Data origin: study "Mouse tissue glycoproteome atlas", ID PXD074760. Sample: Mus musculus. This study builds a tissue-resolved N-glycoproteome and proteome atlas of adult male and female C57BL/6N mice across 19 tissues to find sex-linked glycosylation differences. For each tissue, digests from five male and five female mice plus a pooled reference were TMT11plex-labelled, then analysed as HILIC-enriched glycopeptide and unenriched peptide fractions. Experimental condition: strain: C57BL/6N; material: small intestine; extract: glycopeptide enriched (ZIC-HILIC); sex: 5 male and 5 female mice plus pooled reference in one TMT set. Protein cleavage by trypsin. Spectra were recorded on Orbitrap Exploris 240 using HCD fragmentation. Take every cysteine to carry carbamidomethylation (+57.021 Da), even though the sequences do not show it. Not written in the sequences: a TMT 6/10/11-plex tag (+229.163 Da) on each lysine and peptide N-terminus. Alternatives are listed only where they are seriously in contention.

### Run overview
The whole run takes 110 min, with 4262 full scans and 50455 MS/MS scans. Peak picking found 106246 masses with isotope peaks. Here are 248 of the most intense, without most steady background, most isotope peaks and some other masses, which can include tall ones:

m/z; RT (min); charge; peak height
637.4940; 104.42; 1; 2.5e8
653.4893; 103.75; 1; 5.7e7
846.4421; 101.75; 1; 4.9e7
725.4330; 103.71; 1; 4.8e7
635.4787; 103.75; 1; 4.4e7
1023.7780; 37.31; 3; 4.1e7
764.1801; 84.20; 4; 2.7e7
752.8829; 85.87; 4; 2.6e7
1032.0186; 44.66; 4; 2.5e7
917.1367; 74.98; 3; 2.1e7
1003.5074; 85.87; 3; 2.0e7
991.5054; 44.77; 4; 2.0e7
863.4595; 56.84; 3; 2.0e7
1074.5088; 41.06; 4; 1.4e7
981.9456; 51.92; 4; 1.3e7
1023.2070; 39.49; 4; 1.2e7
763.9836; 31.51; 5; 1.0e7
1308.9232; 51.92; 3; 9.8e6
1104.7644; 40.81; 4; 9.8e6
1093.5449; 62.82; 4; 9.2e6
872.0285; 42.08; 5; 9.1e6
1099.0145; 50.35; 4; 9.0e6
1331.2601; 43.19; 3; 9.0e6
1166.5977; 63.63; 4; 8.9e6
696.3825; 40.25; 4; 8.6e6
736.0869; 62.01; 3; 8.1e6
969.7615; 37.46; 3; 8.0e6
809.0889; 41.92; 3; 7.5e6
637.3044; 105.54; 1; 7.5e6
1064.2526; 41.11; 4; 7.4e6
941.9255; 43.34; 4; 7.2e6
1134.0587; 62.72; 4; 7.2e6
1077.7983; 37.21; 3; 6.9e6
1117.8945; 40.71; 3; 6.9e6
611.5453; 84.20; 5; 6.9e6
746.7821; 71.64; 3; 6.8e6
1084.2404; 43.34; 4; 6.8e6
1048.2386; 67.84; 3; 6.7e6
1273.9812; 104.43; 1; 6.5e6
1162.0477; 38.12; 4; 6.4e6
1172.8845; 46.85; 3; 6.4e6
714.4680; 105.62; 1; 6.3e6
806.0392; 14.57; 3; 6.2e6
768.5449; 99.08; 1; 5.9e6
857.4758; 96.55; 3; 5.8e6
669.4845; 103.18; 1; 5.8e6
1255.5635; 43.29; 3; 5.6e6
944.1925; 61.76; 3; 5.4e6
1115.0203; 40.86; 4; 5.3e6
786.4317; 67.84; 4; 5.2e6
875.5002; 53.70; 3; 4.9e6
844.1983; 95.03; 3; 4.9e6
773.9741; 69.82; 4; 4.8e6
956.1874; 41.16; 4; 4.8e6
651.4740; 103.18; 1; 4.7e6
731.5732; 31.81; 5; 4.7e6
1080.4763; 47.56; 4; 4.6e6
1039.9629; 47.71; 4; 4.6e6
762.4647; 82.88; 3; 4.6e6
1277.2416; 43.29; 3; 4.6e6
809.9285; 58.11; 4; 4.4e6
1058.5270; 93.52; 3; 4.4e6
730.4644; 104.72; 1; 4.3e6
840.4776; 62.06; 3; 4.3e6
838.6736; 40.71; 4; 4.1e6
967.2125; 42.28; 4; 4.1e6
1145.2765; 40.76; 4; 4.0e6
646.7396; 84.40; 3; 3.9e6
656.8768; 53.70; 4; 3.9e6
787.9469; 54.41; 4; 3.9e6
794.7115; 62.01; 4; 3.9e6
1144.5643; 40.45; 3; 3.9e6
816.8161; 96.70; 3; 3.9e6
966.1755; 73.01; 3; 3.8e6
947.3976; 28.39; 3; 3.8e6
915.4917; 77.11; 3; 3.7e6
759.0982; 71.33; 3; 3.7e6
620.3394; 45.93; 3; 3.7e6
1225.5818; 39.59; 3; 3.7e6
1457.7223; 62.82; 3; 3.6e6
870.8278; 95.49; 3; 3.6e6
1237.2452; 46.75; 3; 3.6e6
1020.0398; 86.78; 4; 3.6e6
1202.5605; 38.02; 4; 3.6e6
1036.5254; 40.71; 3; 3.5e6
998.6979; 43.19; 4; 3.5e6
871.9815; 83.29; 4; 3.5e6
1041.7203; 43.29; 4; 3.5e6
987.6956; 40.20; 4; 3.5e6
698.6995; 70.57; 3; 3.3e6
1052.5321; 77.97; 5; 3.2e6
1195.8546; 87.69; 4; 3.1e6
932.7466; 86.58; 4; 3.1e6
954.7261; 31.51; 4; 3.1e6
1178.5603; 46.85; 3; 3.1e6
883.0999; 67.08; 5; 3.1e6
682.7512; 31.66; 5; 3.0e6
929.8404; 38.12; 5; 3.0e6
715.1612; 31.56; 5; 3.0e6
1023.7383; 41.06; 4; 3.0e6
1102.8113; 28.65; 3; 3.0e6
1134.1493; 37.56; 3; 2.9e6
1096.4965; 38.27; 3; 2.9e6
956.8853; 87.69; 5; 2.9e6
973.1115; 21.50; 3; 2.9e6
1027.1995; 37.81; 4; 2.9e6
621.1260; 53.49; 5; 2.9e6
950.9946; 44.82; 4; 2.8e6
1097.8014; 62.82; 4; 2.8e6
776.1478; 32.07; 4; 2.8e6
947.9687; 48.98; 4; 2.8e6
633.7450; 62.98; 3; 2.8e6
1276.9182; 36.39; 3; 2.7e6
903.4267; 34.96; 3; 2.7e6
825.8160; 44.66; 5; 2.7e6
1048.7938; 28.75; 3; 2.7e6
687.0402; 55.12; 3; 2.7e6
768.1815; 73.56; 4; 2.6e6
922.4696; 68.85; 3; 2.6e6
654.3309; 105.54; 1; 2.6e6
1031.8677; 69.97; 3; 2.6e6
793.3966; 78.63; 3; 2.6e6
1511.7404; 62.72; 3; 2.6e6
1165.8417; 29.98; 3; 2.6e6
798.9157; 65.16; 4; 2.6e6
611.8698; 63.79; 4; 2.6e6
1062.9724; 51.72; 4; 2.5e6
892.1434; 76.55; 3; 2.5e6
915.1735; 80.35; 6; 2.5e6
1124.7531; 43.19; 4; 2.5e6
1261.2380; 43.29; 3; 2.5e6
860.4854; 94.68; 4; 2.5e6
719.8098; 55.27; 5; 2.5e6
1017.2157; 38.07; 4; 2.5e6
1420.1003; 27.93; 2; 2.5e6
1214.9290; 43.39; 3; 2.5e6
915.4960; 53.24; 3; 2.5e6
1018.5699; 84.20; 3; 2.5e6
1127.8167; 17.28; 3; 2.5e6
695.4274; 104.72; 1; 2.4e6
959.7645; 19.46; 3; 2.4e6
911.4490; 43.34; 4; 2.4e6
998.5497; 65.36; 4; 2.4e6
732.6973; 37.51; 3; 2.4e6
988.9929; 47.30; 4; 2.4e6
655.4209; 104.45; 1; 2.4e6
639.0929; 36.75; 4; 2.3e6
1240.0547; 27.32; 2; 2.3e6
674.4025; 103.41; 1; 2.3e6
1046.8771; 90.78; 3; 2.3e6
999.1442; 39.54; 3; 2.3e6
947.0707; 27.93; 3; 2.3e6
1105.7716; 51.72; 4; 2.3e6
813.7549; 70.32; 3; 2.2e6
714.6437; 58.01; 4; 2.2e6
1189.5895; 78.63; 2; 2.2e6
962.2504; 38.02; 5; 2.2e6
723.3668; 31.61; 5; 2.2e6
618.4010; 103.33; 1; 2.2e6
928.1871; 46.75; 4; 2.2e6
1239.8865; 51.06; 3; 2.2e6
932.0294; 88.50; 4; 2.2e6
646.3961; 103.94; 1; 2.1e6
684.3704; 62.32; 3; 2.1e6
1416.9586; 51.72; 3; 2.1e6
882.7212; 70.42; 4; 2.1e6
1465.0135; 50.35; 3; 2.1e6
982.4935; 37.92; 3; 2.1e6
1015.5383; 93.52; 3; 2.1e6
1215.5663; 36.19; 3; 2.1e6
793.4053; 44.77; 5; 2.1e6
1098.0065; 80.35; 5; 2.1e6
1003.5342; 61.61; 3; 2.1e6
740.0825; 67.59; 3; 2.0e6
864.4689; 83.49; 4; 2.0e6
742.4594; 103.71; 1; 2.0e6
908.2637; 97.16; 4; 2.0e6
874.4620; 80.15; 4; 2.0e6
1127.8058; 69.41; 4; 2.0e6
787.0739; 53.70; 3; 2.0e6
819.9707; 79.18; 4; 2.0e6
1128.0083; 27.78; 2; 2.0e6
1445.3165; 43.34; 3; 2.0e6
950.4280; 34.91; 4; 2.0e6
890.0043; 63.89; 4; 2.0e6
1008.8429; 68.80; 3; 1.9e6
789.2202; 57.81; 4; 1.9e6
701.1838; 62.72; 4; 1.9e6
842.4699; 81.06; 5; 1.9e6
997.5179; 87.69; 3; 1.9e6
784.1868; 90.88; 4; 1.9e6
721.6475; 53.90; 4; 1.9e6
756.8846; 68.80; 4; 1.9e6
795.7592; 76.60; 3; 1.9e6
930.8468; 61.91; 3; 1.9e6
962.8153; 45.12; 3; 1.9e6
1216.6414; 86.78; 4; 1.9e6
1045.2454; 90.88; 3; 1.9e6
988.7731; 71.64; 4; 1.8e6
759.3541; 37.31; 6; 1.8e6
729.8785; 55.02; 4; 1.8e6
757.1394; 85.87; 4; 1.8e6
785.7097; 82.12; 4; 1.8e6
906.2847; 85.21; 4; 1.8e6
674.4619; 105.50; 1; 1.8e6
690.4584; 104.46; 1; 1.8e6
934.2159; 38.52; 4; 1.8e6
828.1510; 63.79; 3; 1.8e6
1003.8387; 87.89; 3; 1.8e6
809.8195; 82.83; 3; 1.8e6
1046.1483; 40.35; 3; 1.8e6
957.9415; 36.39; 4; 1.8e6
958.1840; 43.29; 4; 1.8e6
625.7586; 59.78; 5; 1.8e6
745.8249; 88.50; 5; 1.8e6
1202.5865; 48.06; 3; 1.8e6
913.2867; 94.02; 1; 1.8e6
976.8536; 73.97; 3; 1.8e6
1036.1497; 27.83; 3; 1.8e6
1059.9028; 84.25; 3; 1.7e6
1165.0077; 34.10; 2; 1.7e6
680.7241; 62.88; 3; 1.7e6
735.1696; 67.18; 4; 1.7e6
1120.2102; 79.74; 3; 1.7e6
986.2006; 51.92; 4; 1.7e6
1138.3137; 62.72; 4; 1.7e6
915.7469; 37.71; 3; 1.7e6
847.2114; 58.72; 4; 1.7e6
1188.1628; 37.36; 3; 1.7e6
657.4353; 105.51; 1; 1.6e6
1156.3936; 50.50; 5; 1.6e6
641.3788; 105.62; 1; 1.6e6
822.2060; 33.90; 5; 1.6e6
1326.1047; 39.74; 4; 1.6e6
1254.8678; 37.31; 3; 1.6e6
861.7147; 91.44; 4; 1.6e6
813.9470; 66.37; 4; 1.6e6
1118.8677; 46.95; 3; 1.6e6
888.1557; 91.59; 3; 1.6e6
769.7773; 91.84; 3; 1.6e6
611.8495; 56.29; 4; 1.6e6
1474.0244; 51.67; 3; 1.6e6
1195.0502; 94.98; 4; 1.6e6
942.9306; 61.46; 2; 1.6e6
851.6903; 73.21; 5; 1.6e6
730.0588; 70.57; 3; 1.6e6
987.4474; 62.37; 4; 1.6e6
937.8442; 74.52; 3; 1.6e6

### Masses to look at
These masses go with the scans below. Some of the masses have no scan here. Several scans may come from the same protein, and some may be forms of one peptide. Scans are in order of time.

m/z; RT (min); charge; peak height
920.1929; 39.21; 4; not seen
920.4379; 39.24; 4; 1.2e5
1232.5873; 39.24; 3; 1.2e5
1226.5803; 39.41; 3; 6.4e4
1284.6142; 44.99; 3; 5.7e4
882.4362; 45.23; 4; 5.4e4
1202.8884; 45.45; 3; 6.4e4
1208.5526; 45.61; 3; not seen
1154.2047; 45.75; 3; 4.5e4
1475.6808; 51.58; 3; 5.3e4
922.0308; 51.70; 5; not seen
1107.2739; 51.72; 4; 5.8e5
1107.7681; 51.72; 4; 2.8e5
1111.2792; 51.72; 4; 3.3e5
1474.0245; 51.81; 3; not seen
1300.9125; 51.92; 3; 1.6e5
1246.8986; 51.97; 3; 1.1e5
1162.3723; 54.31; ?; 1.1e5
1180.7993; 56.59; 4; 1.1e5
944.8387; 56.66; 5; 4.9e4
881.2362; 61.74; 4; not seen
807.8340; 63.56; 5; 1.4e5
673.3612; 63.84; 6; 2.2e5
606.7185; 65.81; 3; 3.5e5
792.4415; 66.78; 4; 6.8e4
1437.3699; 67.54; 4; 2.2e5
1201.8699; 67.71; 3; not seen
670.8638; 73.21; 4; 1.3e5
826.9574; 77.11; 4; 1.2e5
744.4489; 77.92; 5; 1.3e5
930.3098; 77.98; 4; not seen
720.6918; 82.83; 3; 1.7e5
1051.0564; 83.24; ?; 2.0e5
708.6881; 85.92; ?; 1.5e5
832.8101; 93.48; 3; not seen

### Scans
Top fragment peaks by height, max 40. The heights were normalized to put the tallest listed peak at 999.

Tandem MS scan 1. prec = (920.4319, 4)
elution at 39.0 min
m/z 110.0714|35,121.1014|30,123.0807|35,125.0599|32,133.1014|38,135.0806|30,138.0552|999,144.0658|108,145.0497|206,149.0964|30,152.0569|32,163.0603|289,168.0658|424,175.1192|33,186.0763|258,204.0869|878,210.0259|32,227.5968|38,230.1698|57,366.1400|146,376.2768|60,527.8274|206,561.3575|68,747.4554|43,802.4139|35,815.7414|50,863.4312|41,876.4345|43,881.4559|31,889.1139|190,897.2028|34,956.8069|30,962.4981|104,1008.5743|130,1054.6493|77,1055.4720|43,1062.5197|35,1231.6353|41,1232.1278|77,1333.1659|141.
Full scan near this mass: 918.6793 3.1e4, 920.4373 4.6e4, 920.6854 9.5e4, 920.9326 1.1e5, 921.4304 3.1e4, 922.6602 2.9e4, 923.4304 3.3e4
Matched peaks: none made
Potential peptides: no reliable match

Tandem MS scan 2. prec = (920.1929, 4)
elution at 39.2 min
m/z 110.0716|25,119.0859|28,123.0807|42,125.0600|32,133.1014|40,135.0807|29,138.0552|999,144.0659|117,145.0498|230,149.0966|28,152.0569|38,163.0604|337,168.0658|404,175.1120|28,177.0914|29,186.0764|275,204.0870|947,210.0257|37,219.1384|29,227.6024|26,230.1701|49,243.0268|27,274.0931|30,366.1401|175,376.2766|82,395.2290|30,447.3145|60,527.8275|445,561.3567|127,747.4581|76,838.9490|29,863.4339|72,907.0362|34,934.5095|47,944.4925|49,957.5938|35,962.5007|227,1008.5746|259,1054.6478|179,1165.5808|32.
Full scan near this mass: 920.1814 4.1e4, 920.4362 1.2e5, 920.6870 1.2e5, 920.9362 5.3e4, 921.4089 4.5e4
Matched peaks:
y1 +K 376.2766
y2 +A 447.3145
y3 +N 561.3567
y5 +SV 747.4581
y7 +PI 957.5938
y8 +P 1054.6478
y8^2 527.8275
HexNAc fragment oxonium 138.0552
HexNAc fragment oxonium 144.0659
HexNAc-2H2O oxonium 168.0658
HexNAc-H2O oxonium 186.0764
HexNAc oxonium 204.0870
HexHexNAc oxonium 366.1401
Y0^2 907.0362
Y1^2 1008.5746
int. PPIS 395.2290
intact tag 230.1701
Potential peptides: {"AANSSVPPISVNAK plus an N-glycan near 1865 Da; its composition is open": 0.90}

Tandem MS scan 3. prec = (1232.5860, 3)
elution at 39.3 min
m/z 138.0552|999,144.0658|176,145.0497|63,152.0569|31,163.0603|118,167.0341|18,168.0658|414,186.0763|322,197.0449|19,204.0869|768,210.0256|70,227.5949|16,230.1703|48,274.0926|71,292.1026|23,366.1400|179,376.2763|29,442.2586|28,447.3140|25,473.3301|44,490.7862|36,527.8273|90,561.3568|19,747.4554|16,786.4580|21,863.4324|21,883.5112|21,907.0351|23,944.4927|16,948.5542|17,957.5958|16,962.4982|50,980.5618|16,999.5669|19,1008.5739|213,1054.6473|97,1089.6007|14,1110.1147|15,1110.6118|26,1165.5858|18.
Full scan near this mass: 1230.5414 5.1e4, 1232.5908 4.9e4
Matched peaks:
y1 +K 376.2763
y2 +A 447.3140
y3 +N 561.3568
y5 +SV 747.4554
y7 +PI 957.5958
y8 +P 1054.6473
y8^2 527.8273
HexNAc fragment oxonium 138.0552
HexNAc fragment oxonium 144.0658
HexNAc-2H2O oxonium 168.0658
HexNAc-H2O oxonium 186.0763
HexNAc oxonium 204.0869
NeuAc-H2O oxonium 274.0926
NeuAc oxonium 292.1026
HexHexNAc oxonium 366.1400
Y0^2 907.0351
Y1^2 1008.5739
Y2^2 1110.1147
intact tag 230.1703
Y2^2 isotope 1110.6118
Potential peptides: {"AANSSVPPISVNAK, glycosylated (about 1882 Da of glycan, composition uncertain), taking the precursor as the M+1 isotope peak": 0.90}

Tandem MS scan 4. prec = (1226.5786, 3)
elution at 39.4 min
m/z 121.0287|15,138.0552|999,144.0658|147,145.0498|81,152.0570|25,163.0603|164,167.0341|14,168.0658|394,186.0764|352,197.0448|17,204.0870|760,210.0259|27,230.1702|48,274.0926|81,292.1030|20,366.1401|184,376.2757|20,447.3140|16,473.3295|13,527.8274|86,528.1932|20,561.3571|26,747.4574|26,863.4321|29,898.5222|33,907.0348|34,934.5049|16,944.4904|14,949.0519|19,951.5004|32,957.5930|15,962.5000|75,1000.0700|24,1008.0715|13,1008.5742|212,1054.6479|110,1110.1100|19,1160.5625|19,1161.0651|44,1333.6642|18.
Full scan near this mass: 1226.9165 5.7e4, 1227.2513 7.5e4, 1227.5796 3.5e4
Matched peaks:
y1 +K 376.2757
y2 +A 447.3140
y3 +N 561.3571
y5 +SV 747.4574
y7 +PI 957.5930
y8 +P 1054.6479
y8^2 527.8274
HexNAc fragment oxonium 138.0552
HexNAc fragment oxonium 144.0658
HexNAc-2H2O oxonium 168.0658
HexNAc-H2O oxonium 186.0764
HexNAc oxonium 204.0870
HexHexNAc oxonium 366.1401
Hex2HexNAc oxonium 528.1932
Y0^2 907.0348
Y1^2 1008.5742
Y2^2 1110.1100
intact tag 230.1702
Potential peptides: {"AANSSVPPISVNAK with an N-glycan of about 1865 Da, composition not settled": 0.90}

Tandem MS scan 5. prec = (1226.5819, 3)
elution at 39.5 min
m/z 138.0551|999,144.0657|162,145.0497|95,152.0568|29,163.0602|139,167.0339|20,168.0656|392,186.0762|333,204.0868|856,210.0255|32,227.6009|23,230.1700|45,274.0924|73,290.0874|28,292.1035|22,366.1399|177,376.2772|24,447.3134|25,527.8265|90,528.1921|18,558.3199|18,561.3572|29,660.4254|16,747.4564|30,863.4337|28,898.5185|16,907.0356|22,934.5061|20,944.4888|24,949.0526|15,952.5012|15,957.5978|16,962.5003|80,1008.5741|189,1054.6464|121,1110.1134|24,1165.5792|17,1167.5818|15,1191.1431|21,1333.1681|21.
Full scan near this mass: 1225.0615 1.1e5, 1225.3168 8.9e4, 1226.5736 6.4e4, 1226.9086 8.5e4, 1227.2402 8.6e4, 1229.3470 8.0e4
Matched peaks:
y1 +K 376.2772
y2 +A 447.3134
y3 +N 561.3572
y4 +V 660.4254
y5 +S 747.4564
y7 +PI 957.5978
y8 +P 1054.6464
y8^2 527.8265
HexNAc fragment oxonium 138.0551
HexNAc fragment oxonium 144.0657
HexNAc-2H2O oxonium 168.0656
HexNAc-H2O oxonium 186.0762
HexNAc oxonium 204.0868
HexHexNAc oxonium 366.1399
Hex2HexNAc oxonium 528.1921
Y0^2 907.0356
Y1^2 1008.5741
Y2^2 1110.1134
Y3^2 1191.1431
intact tag 230.1700
Potential peptides: {"AANSSVPPISVNAK, glycosylated (about 1865 Da of glycan, composition uncertain)": 0.90}

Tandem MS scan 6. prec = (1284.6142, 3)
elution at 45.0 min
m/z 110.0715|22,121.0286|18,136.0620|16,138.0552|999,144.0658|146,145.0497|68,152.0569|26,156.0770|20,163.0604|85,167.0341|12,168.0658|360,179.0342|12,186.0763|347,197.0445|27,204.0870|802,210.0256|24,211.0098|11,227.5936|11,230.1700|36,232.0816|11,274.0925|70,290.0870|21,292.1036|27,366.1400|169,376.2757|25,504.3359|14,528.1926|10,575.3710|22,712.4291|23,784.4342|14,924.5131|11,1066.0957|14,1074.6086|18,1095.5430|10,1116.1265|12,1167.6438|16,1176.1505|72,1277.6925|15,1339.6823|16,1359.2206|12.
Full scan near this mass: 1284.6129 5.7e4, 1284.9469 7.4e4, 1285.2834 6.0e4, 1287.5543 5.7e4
Matched peaks:
y1 +K 376.2757
y2 +Q 504.3359
y3 +A 575.3710
y4 +H 712.4291
HexNAc fragment oxonium 138.0552
HexNAc fragment oxonium 144.0658
HexNAc-2H2O oxonium 168.0658
HexNAc-H2O oxonium 186.0763
HexNAc oxonium 204.0870
HexHexNAc oxonium 366.1400
Hex2HexNAc oxonium 528.1926
Y1^3 784.4342
Y0^2 1074.6086
Y1^2 1176.1505
Y2^2 1277.6925
Imm-H 110.0715
intact tag 230.1700
Potential peptides: {"LENITTGTYTIHAQK plus an N-glycan near 1703 Da; its composition is open, taking the precursor as the M+1 isotope peak": 0.90}

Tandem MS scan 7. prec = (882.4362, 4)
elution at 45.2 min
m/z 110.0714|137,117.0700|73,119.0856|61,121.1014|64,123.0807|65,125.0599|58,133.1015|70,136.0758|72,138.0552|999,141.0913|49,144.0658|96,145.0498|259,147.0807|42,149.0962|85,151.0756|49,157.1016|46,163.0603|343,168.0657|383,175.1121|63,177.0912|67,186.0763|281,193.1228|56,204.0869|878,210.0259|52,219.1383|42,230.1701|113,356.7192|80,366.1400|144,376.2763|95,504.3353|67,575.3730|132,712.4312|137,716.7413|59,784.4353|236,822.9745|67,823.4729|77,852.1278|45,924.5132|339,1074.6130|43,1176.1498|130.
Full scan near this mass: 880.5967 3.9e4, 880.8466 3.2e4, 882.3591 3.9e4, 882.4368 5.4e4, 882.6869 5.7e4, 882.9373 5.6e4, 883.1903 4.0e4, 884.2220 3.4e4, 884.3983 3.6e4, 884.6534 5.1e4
Matched peaks:
y1 +K 376.2763
y2 +Q 504.3353
y3 +A 575.3730
y4 +H 712.4312
y4^2 356.7192
HexNAc fragment oxonium 138.0552
HexNAc fragment oxonium 144.0658
HexNAc-2H2O oxonium 168.0657
HexNAc-H2O oxonium 186.0763
HexNAc oxonium 204.0869
HexHexNAc oxonium 366.1400
Y0^3 716.7413
Y1^3 784.4353
Y2^3 852.1278
Y0^2 1074.6130
Y1^2 1176.1498
Imm-H 110.0714
Imm-Y 136.0758
intact tag 230.1701
Potential peptides: {"LENITTGTYTIHAQK carrying about 1379 Da of N-glycan of unsettled composition": 0.90}

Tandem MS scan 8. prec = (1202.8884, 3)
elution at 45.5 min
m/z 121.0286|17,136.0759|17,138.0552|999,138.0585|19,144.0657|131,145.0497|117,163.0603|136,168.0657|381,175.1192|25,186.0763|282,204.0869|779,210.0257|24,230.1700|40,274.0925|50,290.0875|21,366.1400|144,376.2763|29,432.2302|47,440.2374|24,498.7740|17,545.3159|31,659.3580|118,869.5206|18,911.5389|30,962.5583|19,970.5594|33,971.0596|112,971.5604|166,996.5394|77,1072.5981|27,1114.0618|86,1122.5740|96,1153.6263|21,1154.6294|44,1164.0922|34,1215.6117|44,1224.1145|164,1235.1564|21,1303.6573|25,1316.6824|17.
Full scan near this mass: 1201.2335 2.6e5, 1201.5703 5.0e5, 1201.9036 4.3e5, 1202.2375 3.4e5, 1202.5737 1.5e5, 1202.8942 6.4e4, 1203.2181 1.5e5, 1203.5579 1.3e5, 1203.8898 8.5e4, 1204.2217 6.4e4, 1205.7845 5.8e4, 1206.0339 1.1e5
Matched peaks:
y1 +R 175.1192
y3 +HQ 440.2374
y8 996.5394
y8^2 498.7740
y11 +GSY 1303.6573
b2 +SD 432.2302
b3 +L 545.3159
b4 +N 659.3580
HexNAc fragment oxonium 138.0552
HexNAc fragment oxonium 144.0657
HexNAc-2H2O oxonium 168.0657
HexNAc-H2O oxonium 186.0763
HexNAc oxonium 204.0869
HexHexNAc oxonium 366.1400
Y0^2 1122.5740
Y1^2 1224.1145
Imm-Y 136.0759
intact tag 230.1700
Potential peptides: {"SDLNPANGSYPFQALHQR plus an N-glycan near 1363 Da; its composition is open": 0.90}

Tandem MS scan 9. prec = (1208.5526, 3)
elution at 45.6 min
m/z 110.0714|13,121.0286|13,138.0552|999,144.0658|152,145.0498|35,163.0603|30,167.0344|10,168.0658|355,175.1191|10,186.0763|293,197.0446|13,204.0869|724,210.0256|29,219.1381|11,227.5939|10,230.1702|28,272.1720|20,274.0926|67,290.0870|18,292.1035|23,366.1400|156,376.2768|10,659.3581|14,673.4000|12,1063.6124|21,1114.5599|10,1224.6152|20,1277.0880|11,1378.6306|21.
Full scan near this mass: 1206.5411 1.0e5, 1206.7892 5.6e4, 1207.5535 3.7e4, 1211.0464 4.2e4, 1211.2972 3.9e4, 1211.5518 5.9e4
Matched peaks: none made
Potential peptides: no peptide assigned

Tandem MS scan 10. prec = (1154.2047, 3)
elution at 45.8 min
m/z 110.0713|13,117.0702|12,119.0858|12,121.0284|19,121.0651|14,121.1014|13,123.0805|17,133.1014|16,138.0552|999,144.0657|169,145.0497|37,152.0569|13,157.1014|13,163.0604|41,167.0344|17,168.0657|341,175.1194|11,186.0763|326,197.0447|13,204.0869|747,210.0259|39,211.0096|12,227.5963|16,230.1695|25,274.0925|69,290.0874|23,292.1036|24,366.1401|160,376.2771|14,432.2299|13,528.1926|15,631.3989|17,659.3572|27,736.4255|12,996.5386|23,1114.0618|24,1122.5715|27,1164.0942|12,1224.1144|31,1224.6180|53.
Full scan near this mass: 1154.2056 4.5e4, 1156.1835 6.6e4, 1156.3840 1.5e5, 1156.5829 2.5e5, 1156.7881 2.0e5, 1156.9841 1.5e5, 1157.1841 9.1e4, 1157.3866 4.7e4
Matched peaks:
y1 +R 175.1194
y8 996.5386
b2 +SD 432.2299
b4 +LN 659.3572
HexNAc fragment oxonium 138.0552
HexNAc fragment oxonium 144.0657
HexNAc-2H2O oxonium 168.0657
HexNAc-H2O oxonium 186.0763
HexNAc oxonium 204.0869
HexHexNAc oxonium 366.1401
Hex2HexNAc oxonium 528.1926
Y0^2 1122.5715
Y1^2 1224.1144
Imm-H 110.0713
intact tag 230.1695
Y1^2 isotope 1224.6180
Potential peptides: {"SDLNPANGSYPFQALHQR carrying about 1216 Da of N-glycan of unsettled composition": 0.90}

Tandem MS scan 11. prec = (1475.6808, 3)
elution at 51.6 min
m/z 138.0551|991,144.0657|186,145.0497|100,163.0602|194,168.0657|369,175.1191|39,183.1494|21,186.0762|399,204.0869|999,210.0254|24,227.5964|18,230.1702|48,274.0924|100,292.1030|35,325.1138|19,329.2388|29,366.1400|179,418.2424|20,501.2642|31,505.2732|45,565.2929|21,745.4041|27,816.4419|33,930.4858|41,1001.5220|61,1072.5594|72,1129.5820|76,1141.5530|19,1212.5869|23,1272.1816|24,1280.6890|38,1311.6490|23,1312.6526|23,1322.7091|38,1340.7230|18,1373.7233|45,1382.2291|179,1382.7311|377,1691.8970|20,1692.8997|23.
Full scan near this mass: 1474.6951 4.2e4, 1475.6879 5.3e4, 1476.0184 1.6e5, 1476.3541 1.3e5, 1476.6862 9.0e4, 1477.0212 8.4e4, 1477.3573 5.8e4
Matched peaks:
y1 +R 175.1191
y4 +GSV 418.2424
y5 +S 505.2732
b1 +V 329.2388
b5 745.4041
b6 +A 816.4419
b7 +N 930.4858
b8 +A 1001.5220
b9 +A 1072.5594
b10 +G 1129.5820
HexNAc fragment oxonium 138.0551
HexNAc fragment oxonium 144.0657
HexNAc-2H2O oxonium 168.0657
HexNAc-H2O oxonium 186.0762
HexNAc oxonium 204.0869
HexHexNAc oxonium 366.1400
Y0^2 1280.6890
Y1^2 1382.2291
intact tag 230.1702
Y1^2 isotope 1382.7311
Potential peptides: {"VTNSNANAAGPLIVAGYNVSGSVR with an N-glycan of about 1865 Da, composition not settled": 0.90}

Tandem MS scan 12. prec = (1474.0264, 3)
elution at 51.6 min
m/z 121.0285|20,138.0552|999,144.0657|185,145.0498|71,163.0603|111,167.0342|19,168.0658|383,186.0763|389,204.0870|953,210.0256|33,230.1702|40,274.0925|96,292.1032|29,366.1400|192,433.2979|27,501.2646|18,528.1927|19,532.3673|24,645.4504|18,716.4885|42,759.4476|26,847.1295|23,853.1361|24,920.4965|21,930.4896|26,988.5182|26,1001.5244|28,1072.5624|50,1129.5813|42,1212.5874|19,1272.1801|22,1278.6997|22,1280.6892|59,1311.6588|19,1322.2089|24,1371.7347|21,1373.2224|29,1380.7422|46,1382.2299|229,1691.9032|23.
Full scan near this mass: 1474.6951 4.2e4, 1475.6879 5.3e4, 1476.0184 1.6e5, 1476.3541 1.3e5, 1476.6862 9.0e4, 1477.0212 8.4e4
Matched peaks: none made
Potential peptides: no confident match

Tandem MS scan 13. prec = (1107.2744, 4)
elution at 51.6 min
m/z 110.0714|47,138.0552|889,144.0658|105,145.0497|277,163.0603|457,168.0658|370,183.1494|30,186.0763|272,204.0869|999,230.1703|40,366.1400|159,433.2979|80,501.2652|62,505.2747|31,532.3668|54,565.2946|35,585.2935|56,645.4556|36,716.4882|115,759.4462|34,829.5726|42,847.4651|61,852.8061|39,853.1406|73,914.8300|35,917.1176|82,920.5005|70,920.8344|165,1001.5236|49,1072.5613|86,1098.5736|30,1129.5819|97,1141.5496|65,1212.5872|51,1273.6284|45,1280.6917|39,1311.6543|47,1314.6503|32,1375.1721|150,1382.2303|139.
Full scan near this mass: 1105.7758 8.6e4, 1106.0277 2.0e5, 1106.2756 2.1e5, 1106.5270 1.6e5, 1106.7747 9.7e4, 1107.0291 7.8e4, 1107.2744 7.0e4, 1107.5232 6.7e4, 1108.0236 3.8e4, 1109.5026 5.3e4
Matched peaks: none made
Potential peptides: none found

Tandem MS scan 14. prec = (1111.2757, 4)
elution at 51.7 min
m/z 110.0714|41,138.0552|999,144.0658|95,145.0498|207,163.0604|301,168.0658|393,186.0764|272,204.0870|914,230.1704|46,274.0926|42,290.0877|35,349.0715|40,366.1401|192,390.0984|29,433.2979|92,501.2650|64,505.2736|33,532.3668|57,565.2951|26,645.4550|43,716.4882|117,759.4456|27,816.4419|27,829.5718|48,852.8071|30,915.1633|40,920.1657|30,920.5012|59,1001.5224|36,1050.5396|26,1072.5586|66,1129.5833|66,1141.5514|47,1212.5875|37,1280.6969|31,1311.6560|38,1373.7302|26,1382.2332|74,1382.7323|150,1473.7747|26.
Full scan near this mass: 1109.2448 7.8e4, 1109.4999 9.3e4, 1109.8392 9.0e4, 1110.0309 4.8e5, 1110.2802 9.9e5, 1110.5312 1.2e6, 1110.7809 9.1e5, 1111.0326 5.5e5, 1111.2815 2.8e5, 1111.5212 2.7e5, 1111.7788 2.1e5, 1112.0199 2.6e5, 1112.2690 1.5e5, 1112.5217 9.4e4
Matched peaks:
y5 505.2736
b6 816.4419
b8 +NA 1001.5224
b9 +A 1072.5586
b10 +G 1129.5833
HexNAc fragment oxonium 138.0552
HexNAc fragment oxonium 144.0658
HexNAc-2H2O oxonium 168.0658
HexNAc-H2O oxonium 186.0764
HexNAc oxonium 204.0870
NeuAc-H2O oxonium 274.0926
HexHexNAc oxonium 366.1401
Y0^2 1280.6969
Y1^2 1382.2332
intact tag 230.1704
Y1^2 isotope 1382.7323
Potential peptides: {"VTNSNANAAGPLIVAGYNVSGSVR, glycosylated (about 1882 Da of glycan, composition uncertain)": 0.90}

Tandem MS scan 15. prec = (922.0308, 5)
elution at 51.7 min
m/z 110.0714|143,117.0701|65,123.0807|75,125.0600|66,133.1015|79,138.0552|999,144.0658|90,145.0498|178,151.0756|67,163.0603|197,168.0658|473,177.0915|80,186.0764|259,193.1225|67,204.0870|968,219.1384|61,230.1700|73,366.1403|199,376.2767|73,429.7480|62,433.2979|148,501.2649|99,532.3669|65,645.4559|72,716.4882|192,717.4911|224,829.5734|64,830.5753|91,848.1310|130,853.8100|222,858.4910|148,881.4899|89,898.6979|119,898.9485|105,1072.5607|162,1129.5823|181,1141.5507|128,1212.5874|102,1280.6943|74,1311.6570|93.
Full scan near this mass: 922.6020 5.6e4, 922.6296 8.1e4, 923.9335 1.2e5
Matched peaks: none made
Potential peptides: unidentified

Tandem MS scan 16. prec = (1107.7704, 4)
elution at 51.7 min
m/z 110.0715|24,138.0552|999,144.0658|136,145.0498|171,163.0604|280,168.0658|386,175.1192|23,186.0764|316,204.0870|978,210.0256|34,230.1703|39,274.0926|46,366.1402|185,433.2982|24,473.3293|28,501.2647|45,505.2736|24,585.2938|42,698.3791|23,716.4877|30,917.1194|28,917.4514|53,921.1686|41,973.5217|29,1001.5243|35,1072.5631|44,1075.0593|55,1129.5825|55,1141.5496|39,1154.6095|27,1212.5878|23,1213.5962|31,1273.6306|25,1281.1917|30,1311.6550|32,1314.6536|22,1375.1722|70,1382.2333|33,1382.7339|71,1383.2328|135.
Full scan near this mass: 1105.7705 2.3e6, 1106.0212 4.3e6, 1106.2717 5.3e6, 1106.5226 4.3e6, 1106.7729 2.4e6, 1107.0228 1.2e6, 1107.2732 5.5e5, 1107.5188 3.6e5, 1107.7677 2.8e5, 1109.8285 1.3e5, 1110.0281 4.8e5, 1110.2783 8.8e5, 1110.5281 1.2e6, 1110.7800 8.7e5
Matched peaks: none made
Potential peptides: unidentified

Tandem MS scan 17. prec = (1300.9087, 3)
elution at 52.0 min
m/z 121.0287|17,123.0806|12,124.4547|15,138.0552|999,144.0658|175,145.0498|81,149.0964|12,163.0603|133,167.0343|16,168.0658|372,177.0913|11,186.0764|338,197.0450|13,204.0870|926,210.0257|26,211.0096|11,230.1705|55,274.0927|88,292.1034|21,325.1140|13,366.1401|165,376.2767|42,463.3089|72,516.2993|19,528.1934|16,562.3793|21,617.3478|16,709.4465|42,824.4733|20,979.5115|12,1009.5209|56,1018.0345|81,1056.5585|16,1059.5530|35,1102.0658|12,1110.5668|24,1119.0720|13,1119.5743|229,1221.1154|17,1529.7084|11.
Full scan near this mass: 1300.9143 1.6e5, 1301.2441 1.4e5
Matched peaks:
y1 +K 376.2767
y2 +S 463.3089
y3 +V 562.3793
y4 +F 709.4465
y5 +D 824.4733
y7 +TM 1056.5585
b3 +GTQ 516.2993
b4 +T 617.3478
b7 +TNF 979.5115
HexNAc fragment oxonium 138.0552
HexNAc fragment oxonium 144.0658
HexNAc-2H2O oxonium 168.0658
HexNAc-H2O oxonium 186.0764
HexNAc oxonium 204.0870
HexHexNAc oxonium 366.1401
Hex2HexNAc oxonium 528.1934
Y0^2 1018.0345
Y1^2 1119.5743
Y2^2 1221.1154
intact tag 230.1705
Potential peptides: {"GTQTTNFTMDFVSK, glycosylated (about 1865 Da of glycan, composition uncertain), taking the precursor as the M+1 isotope peak": 0.90}

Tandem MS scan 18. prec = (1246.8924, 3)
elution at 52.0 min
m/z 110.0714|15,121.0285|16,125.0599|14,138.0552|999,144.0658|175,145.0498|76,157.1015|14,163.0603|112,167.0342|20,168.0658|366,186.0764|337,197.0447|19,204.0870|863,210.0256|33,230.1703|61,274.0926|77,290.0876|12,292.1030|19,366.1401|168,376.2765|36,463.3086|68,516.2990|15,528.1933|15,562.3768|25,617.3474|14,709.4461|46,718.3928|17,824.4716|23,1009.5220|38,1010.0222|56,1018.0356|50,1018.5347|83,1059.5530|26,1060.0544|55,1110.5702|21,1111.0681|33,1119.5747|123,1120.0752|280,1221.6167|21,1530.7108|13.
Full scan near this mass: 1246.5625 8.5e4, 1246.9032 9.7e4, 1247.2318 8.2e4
Matched peaks:
y1 +K 376.2765
y2 +S 463.3086
y3 +V 562.3768
y4 +F 709.4461
y5 +D 824.4716
b3 +GTQ 516.2990
b4 +T 617.3474
b5 +T 718.3928
HexNAc fragment oxonium 138.0552
HexNAc fragment oxonium 144.0658
HexNAc-2H2O oxonium 168.0658
HexNAc-H2O oxonium 186.0764
HexNAc oxonium 204.0870
HexHexNAc oxonium 366.1401
Hex2HexNAc oxonium 528.1933
Y0^2 1018.0356
Y1^2 1119.5747
intact tag 230.1703
Y0^2 isotope 1018.5347
Y1^2 isotope 1120.0752
Potential peptides: {"GTQTTNFTMDFVSK with an N-glycan of about 1703 Da, composition not settled, taking the precursor as the M+1 isotope peak": 0.90}

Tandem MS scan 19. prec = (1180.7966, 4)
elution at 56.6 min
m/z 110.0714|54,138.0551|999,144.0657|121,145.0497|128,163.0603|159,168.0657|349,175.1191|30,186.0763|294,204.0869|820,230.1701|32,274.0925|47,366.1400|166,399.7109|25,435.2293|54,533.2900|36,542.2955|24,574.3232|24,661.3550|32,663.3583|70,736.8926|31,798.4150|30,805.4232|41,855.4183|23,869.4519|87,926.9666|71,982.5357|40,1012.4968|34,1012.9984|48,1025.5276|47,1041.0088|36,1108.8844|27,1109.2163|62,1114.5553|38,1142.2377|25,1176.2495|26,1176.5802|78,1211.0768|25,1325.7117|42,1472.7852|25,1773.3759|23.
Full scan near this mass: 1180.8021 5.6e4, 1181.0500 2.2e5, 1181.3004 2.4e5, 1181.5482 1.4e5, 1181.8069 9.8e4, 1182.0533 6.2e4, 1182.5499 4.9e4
Matched peaks: none made
Potential peptides: unknown

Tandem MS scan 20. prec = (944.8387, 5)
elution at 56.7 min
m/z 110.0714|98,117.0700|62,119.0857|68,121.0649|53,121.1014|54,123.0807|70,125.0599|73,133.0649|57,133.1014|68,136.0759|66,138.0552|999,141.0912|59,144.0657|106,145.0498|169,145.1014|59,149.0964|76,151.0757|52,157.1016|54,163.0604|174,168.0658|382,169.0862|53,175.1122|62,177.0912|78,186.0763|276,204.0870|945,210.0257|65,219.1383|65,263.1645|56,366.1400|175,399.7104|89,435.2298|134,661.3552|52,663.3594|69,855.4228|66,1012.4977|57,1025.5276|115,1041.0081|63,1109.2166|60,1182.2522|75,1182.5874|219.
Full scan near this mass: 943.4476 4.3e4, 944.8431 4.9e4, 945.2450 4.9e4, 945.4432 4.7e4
Matched peaks: none made
Potential peptides: unassigned

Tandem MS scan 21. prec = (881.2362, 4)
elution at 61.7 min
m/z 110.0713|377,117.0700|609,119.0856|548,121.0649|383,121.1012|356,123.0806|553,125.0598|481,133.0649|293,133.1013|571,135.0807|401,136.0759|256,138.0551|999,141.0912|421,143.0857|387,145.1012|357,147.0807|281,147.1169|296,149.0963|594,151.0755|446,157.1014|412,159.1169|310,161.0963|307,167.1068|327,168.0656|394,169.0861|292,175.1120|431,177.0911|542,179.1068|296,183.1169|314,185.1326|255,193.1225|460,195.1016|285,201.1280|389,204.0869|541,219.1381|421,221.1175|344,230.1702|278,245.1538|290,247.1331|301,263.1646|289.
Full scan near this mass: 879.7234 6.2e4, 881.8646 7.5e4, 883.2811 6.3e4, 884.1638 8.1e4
Matched peaks:
Imm-H 110.0713
Imm-Y 136.0759
intact tag 230.1702
Potential peptides: {"LLEAKGPVTDVAYSHDGAFLAVCDASK": 0.60, "something else": 0.40}

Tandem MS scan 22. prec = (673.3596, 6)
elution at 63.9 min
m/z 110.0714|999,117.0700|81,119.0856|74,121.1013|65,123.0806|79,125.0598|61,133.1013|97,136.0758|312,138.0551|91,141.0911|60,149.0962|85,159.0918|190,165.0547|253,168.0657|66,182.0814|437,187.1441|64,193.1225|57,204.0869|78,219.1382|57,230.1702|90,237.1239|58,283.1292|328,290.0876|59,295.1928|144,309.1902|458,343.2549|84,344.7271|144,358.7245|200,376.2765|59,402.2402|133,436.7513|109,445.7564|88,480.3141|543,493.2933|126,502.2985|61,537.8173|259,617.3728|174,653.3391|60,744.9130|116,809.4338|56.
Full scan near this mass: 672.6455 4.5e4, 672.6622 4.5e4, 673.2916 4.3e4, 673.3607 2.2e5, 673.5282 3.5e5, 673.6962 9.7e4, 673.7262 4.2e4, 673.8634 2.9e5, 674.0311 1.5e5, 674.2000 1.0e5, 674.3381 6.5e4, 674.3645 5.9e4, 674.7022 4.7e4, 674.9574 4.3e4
Matched peaks:
y1 +Y 182.0814
y2 +T 283.1292
b1 +L 343.2549
b2 +H 480.3141
b3 +H 617.3728
b3^2 309.1902
b4^2 +V 358.7245
b5^2 +S 402.2402
b6^2 +S 445.7564
b7^2 +L 502.2985
b8^2 +A 537.8173
b11^2 +WLD 744.9130
b12^2 +E 809.4338
b6-H2O^2 436.7513
b7-H2O^2 493.2933
Imm-H 110.0714
Imm-Y 136.0758
Imm-W 159.0918
intact tag 230.1702
Potential peptides: {"LHHVSSLAWLDEHTLVTTSHDASVKEWTITY": 0.90}

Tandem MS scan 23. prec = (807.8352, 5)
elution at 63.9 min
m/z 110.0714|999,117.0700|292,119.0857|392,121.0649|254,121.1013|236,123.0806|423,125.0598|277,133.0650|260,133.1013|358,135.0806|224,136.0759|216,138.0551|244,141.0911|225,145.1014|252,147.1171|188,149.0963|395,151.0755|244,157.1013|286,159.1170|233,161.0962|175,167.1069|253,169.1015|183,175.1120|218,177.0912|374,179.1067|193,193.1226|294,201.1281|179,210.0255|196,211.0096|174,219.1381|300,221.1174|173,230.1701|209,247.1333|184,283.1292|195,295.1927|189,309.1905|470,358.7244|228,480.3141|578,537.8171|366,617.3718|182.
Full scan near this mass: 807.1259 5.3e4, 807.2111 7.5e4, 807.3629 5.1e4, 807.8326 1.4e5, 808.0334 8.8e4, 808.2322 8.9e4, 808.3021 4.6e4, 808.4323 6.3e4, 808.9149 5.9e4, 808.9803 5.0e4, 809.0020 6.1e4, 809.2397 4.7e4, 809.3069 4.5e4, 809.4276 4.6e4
The same neutral mass as scan 22, in a different charge state and at about the same time. Shared peaks include that scan's b2, b3, b3^2, b4^2, b8^2 and y2.
Matched peaks:
y2 +TY 283.1292
b2 +LH 480.3141
b3 +H 617.3718
b3^2 309.1905
b4^2 +V 358.7244
b8^2 537.8171
Imm-H 110.0714
Imm-Y 136.0759
intact tag 230.1701
Potential peptides: {"LHHVSSLAWLDEHTLVTTSHDASVKEWTITY": 0.60, "something else": 0.40}

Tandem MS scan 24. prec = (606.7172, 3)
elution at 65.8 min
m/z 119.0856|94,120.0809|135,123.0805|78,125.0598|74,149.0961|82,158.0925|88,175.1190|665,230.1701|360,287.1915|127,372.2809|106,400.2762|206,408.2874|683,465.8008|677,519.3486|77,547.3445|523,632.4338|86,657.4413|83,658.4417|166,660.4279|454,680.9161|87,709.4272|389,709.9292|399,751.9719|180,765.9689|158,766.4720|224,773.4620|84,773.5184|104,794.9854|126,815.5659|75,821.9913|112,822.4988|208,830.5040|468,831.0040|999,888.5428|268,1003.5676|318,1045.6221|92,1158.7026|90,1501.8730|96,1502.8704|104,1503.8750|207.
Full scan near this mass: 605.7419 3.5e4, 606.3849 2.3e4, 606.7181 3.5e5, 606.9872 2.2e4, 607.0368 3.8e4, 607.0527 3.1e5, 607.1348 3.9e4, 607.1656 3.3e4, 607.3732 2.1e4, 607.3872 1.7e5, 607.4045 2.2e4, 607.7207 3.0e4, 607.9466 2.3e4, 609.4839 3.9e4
Matched peaks:
y1 +R 175.1190
y5 815.5659
y5^2 408.2874
y6^2 +D 465.8008
y7 +D 1045.6221
y8 +I 1158.7026
y10^2 +FI 709.9292
y11^2 +L 766.4720
b1 +G 287.1915
b2 +L 400.2762
b3 +F 547.3445
b4 +I 660.4279
b5 +I 773.5184
b6 +D 888.5428
b7 +D 1003.5676
b8^2 +K 680.9161
b9^2 +G 709.4272
b10^2 +I 765.9689
y1-NH3 158.0925
a2 372.2809
a3 519.3486
a4 632.4338
Imm-F 120.0809
intact tag 230.1701
Potential peptides: {"GLFIIDDKGILR": 0.99}

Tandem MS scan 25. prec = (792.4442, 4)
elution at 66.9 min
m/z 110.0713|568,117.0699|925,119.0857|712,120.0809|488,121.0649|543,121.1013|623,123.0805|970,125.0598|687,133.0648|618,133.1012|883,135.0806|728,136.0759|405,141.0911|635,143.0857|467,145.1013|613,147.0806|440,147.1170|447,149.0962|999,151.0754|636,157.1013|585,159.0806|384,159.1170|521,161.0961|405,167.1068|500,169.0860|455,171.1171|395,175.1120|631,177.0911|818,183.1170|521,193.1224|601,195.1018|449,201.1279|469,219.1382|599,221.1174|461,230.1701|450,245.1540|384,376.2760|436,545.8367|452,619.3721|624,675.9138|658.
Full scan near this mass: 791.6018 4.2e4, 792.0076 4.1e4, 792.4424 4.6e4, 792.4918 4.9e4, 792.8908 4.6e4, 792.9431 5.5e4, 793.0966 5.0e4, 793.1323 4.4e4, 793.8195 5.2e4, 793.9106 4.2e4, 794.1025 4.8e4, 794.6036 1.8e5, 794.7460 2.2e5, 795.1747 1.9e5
Matched peaks:
y1 +K 376.2760
b6^2 545.8367
b7^2 +F 619.3721
b8^2 +L 675.9138
Imm-H 110.0713
Imm-F 120.0809
intact tag 230.1701
Potential peptides: {"EKFGAVFLWDTGSSVGEITGHNK": 0.60, "something else": 0.40}

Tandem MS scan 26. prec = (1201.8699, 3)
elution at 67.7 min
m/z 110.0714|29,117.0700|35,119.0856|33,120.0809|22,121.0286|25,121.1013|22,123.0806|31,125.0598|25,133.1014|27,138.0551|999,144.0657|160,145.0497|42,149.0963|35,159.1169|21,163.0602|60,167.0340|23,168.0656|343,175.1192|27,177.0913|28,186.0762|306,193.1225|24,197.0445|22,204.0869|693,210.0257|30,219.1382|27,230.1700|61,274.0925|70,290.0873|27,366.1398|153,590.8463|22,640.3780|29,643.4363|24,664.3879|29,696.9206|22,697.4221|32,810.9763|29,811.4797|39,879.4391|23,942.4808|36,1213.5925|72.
Matched peaks: none made
Potential peptides: not identified

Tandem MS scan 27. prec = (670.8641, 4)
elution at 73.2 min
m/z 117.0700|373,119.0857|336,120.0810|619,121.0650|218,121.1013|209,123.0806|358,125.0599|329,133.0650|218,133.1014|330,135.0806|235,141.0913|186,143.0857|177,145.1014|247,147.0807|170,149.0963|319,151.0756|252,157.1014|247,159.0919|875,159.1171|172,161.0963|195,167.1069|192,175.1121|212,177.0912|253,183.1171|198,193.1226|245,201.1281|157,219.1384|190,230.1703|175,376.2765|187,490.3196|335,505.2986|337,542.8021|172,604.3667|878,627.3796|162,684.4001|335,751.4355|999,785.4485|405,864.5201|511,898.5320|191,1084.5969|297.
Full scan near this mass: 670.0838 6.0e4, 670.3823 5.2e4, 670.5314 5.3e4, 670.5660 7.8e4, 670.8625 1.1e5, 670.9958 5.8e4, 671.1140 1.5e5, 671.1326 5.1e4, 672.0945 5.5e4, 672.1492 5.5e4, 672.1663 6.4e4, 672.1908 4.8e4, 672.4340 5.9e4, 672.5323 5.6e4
Matched peaks:
y1 +K 376.2765
y2 +N 490.3196
y3 +H 627.3796
y4 +G 684.4001
y5 +T 785.4485
y6 +I 898.5320
y8 +GE 1084.5969
y8^2 542.8021
b3 +FGA 505.2986
b4 +V 604.3667
b5 +F 751.4355
b6 +L 864.5201
Imm-F 120.0810
Imm-W 159.0919
intact tag 230.1703
Potential peptides: {"FGAVFLWDTGSSVGEITGHNK": 0.99}

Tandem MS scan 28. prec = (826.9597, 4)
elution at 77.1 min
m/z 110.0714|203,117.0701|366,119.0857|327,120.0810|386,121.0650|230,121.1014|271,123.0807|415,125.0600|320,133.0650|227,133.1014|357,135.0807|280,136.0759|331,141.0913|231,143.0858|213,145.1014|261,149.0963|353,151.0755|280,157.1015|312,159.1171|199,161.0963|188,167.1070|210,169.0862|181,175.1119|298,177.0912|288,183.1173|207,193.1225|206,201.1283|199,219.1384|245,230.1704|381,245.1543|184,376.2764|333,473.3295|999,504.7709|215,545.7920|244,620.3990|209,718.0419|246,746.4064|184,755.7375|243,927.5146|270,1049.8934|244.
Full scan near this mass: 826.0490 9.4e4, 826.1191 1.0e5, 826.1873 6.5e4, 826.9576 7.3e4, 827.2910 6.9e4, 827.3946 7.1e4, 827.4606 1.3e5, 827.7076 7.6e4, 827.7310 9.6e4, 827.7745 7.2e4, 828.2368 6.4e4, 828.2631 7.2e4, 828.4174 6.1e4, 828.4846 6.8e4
Matched peaks:
y1 +K 376.2764
y2 +P 473.3295
y3 +F 620.3990
y6 +GSY 927.5146
b7^2 545.7920
b14^3 718.0419
b15^3 +L 755.7375
Imm-F 120.0810
Imm-Y 136.0759
intact tag 230.1704
Potential peptides: {"VDVFREDLCSKTENLLGSYFPK": 0.90}

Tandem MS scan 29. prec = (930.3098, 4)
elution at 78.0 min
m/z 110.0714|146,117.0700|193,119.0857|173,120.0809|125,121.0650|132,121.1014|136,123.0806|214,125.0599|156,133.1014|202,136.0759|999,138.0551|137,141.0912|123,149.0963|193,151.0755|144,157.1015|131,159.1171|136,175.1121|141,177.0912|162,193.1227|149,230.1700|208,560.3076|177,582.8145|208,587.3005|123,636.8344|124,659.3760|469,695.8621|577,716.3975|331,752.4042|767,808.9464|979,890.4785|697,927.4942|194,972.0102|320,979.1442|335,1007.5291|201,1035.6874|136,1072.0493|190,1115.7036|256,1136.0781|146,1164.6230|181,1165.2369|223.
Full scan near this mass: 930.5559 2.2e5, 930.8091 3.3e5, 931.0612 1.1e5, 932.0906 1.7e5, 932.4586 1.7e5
Matched peaks:
y11^2 979.1442
y12^2 +I 1035.6874
y13^2 +C 1115.7036
y14^2 +V 1165.2369
b3 +CVA 560.3076
b4 +V 659.3760
b5 +G 716.3975
b8 +PGG 927.4942
Imm-Y 136.0759
intact tag 230.1700
Potential peptides: {"CVAVGPGGYTVVVCIGQIVLLKDQKK": 0.90}

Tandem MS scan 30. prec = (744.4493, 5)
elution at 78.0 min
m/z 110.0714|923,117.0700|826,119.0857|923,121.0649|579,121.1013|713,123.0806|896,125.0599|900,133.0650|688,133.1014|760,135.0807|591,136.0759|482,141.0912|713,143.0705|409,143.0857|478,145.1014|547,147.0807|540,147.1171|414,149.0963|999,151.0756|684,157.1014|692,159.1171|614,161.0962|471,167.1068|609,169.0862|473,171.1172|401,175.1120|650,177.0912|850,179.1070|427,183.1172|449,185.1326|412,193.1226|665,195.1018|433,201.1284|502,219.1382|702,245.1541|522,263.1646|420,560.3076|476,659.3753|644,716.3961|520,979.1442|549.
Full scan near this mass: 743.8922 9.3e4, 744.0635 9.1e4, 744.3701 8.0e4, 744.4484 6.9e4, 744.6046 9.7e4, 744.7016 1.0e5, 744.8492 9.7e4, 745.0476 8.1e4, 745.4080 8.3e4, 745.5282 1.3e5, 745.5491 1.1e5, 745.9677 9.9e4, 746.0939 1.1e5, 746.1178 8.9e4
The same neutral mass as scan 29, in a different charge state and at about the same time. Recurring here: scan 29's b3, b4, b5 and y11^2.
Matched peaks:
y11^2 979.1442
b3 +CVA 560.3076
b4 +V 659.3753
b5 +G 716.3961
Imm-Y 136.0759
Potential peptides: {"CVAVGPGGYTVVVCIGQIVLLKDQKK": 0.60, "something else": 0.40}

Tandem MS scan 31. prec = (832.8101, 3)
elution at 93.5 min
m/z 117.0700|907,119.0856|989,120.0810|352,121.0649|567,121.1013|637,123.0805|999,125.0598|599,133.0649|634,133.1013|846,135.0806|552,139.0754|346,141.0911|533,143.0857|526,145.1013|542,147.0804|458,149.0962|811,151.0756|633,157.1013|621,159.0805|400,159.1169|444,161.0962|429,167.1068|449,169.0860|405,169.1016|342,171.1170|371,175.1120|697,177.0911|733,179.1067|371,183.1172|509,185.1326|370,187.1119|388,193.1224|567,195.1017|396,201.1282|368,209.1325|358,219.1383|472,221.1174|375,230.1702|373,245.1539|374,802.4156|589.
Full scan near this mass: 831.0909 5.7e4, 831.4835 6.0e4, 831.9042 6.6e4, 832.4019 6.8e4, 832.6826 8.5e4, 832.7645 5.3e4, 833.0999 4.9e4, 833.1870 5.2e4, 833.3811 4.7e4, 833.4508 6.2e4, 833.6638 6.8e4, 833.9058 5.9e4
Matched peaks:
b5 802.4156
intact tag 230.1702
Potential peptides: {"DVTEQLNLVTTWLQLQIPR": 0.60, "MRNPGGSLPHTLPRALQHAGR selected as M+1": 0.10, "something else": 0.30}
The fragments do not clearly separate these candidates.

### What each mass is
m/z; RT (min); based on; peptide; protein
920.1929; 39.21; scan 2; AANSSVPPISVNAK, glycosylated (about 1865 Da of glycan, composition uncertain); Clca4b
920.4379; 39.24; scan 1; not assigned; -
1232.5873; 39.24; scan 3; AANSSVPPISVNAK, glycosylated (about 1882 Da of glycan, composition uncertain), taking the precursor as the M+1 isotope peak; Clca4b
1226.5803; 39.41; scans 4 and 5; AANSSVPPISVNAK plus an N-glycan near 1865 Da; its composition is open; Clca4b
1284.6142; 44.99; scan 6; LENITTGTYTIHAQK, glycosylated (about 1703 Da of glycan, composition uncertain), taking the precursor as the M+1 isotope peak; Nomo1
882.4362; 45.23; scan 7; LENITTGTYTIHAQK plus an N-glycan near 1379 Da; its composition is open; Nomo1
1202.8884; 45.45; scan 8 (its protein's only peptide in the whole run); SDLNPANGSYPFQALHQR plus an N-glycan near 1363 Da; its composition is open; Plbd2 (rests on one peptide)
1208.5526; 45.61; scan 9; not assigned; -
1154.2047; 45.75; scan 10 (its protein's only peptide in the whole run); SDLNPANGSYPFQALHQR with an N-glycan of about 1216 Da, composition not settled; Plbd2 (rests on one peptide)
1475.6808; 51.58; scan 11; VTNSNANAAGPLIVAGYNVSGSVR, glycosylated (about 1865 Da of glycan, composition uncertain); Nomo1
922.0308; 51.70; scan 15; not assigned; -
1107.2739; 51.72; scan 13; not assigned; -
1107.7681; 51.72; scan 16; not assigned; -
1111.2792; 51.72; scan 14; VTNSNANAAGPLIVAGYNVSGSVR plus an N-glycan near 1882 Da; its composition is open; Nomo1
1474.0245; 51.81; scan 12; not assigned; -
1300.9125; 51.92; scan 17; GTQTTNFTMDFVSK plus an N-glycan near 1865 Da; its composition is open, taking the precursor as the M+1 isotope peak; Clca4b
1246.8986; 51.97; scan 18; GTQTTNFTMDFVSK carrying about 1703 Da of N-glycan of unsettled composition, taking the precursor as the M+1 isotope peak; Clca4b
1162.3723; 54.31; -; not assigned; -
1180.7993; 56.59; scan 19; not assigned; -
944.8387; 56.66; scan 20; not assigned; -
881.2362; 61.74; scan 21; LLEAKGPVTDVAYSHDGAFLAVCDASK (uncertain); Wdr1, if the peptide is right
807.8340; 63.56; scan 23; LHHVSSLAWLDEHTLVTTSHDASVKEWTITY (uncertain); Wdr1, if the peptide is right
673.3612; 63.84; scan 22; LHHVSSLAWLDEHTLVTTSHDASVKEWTITY; Wdr1
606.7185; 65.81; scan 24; GLFIIDDKGILR; Prdx1
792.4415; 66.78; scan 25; EKFGAVFLWDTGSSVGEITGHNK (uncertain); Wdr1, if the peptide is right
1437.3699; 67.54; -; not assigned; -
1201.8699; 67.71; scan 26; not assigned; -
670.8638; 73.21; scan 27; FGAVFLWDTGSSVGEITGHNK; Wdr1
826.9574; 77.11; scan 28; VDVFREDLCSKTENLLGSYFPK; Psme1
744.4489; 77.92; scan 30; CVAVGPGGYTVVVCIGQIVLLKDQKK (uncertain); Wdr1, if the peptide is right
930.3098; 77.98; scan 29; CVAVGPGGYTVVVCIGQIVLLKDQKK; Wdr1
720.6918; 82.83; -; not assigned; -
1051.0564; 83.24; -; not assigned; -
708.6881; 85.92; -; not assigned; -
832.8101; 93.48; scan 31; DVTEQLNLVTTWLQLQIPR (uncertain); Psme1, if the peptide is right

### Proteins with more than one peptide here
- Scans 2, 3, 4, 5, 17 and 18: 2 peptides of Chloride channel accessory 4B (Clca4b, Q3UW98). These scans cover residues 539-552 and 588-601 of its 925 residues.
- Scans 6, 7, 11 and 14: 2 peptides of BOS complex subunit NOMO1 (Nomo1, Q6GQT9). These scans cover residues 193-216 and 359-373 of its 1214 residues.
- Scans 22, 27 and 29: 3 peptides of WD repeat-containing protein 1 (Wdr1, O88342). These scans cover residues 127-147, 412-437 and 576-606 of its 606 residues. Scans 21, 23, 25 and 30 may belong here too.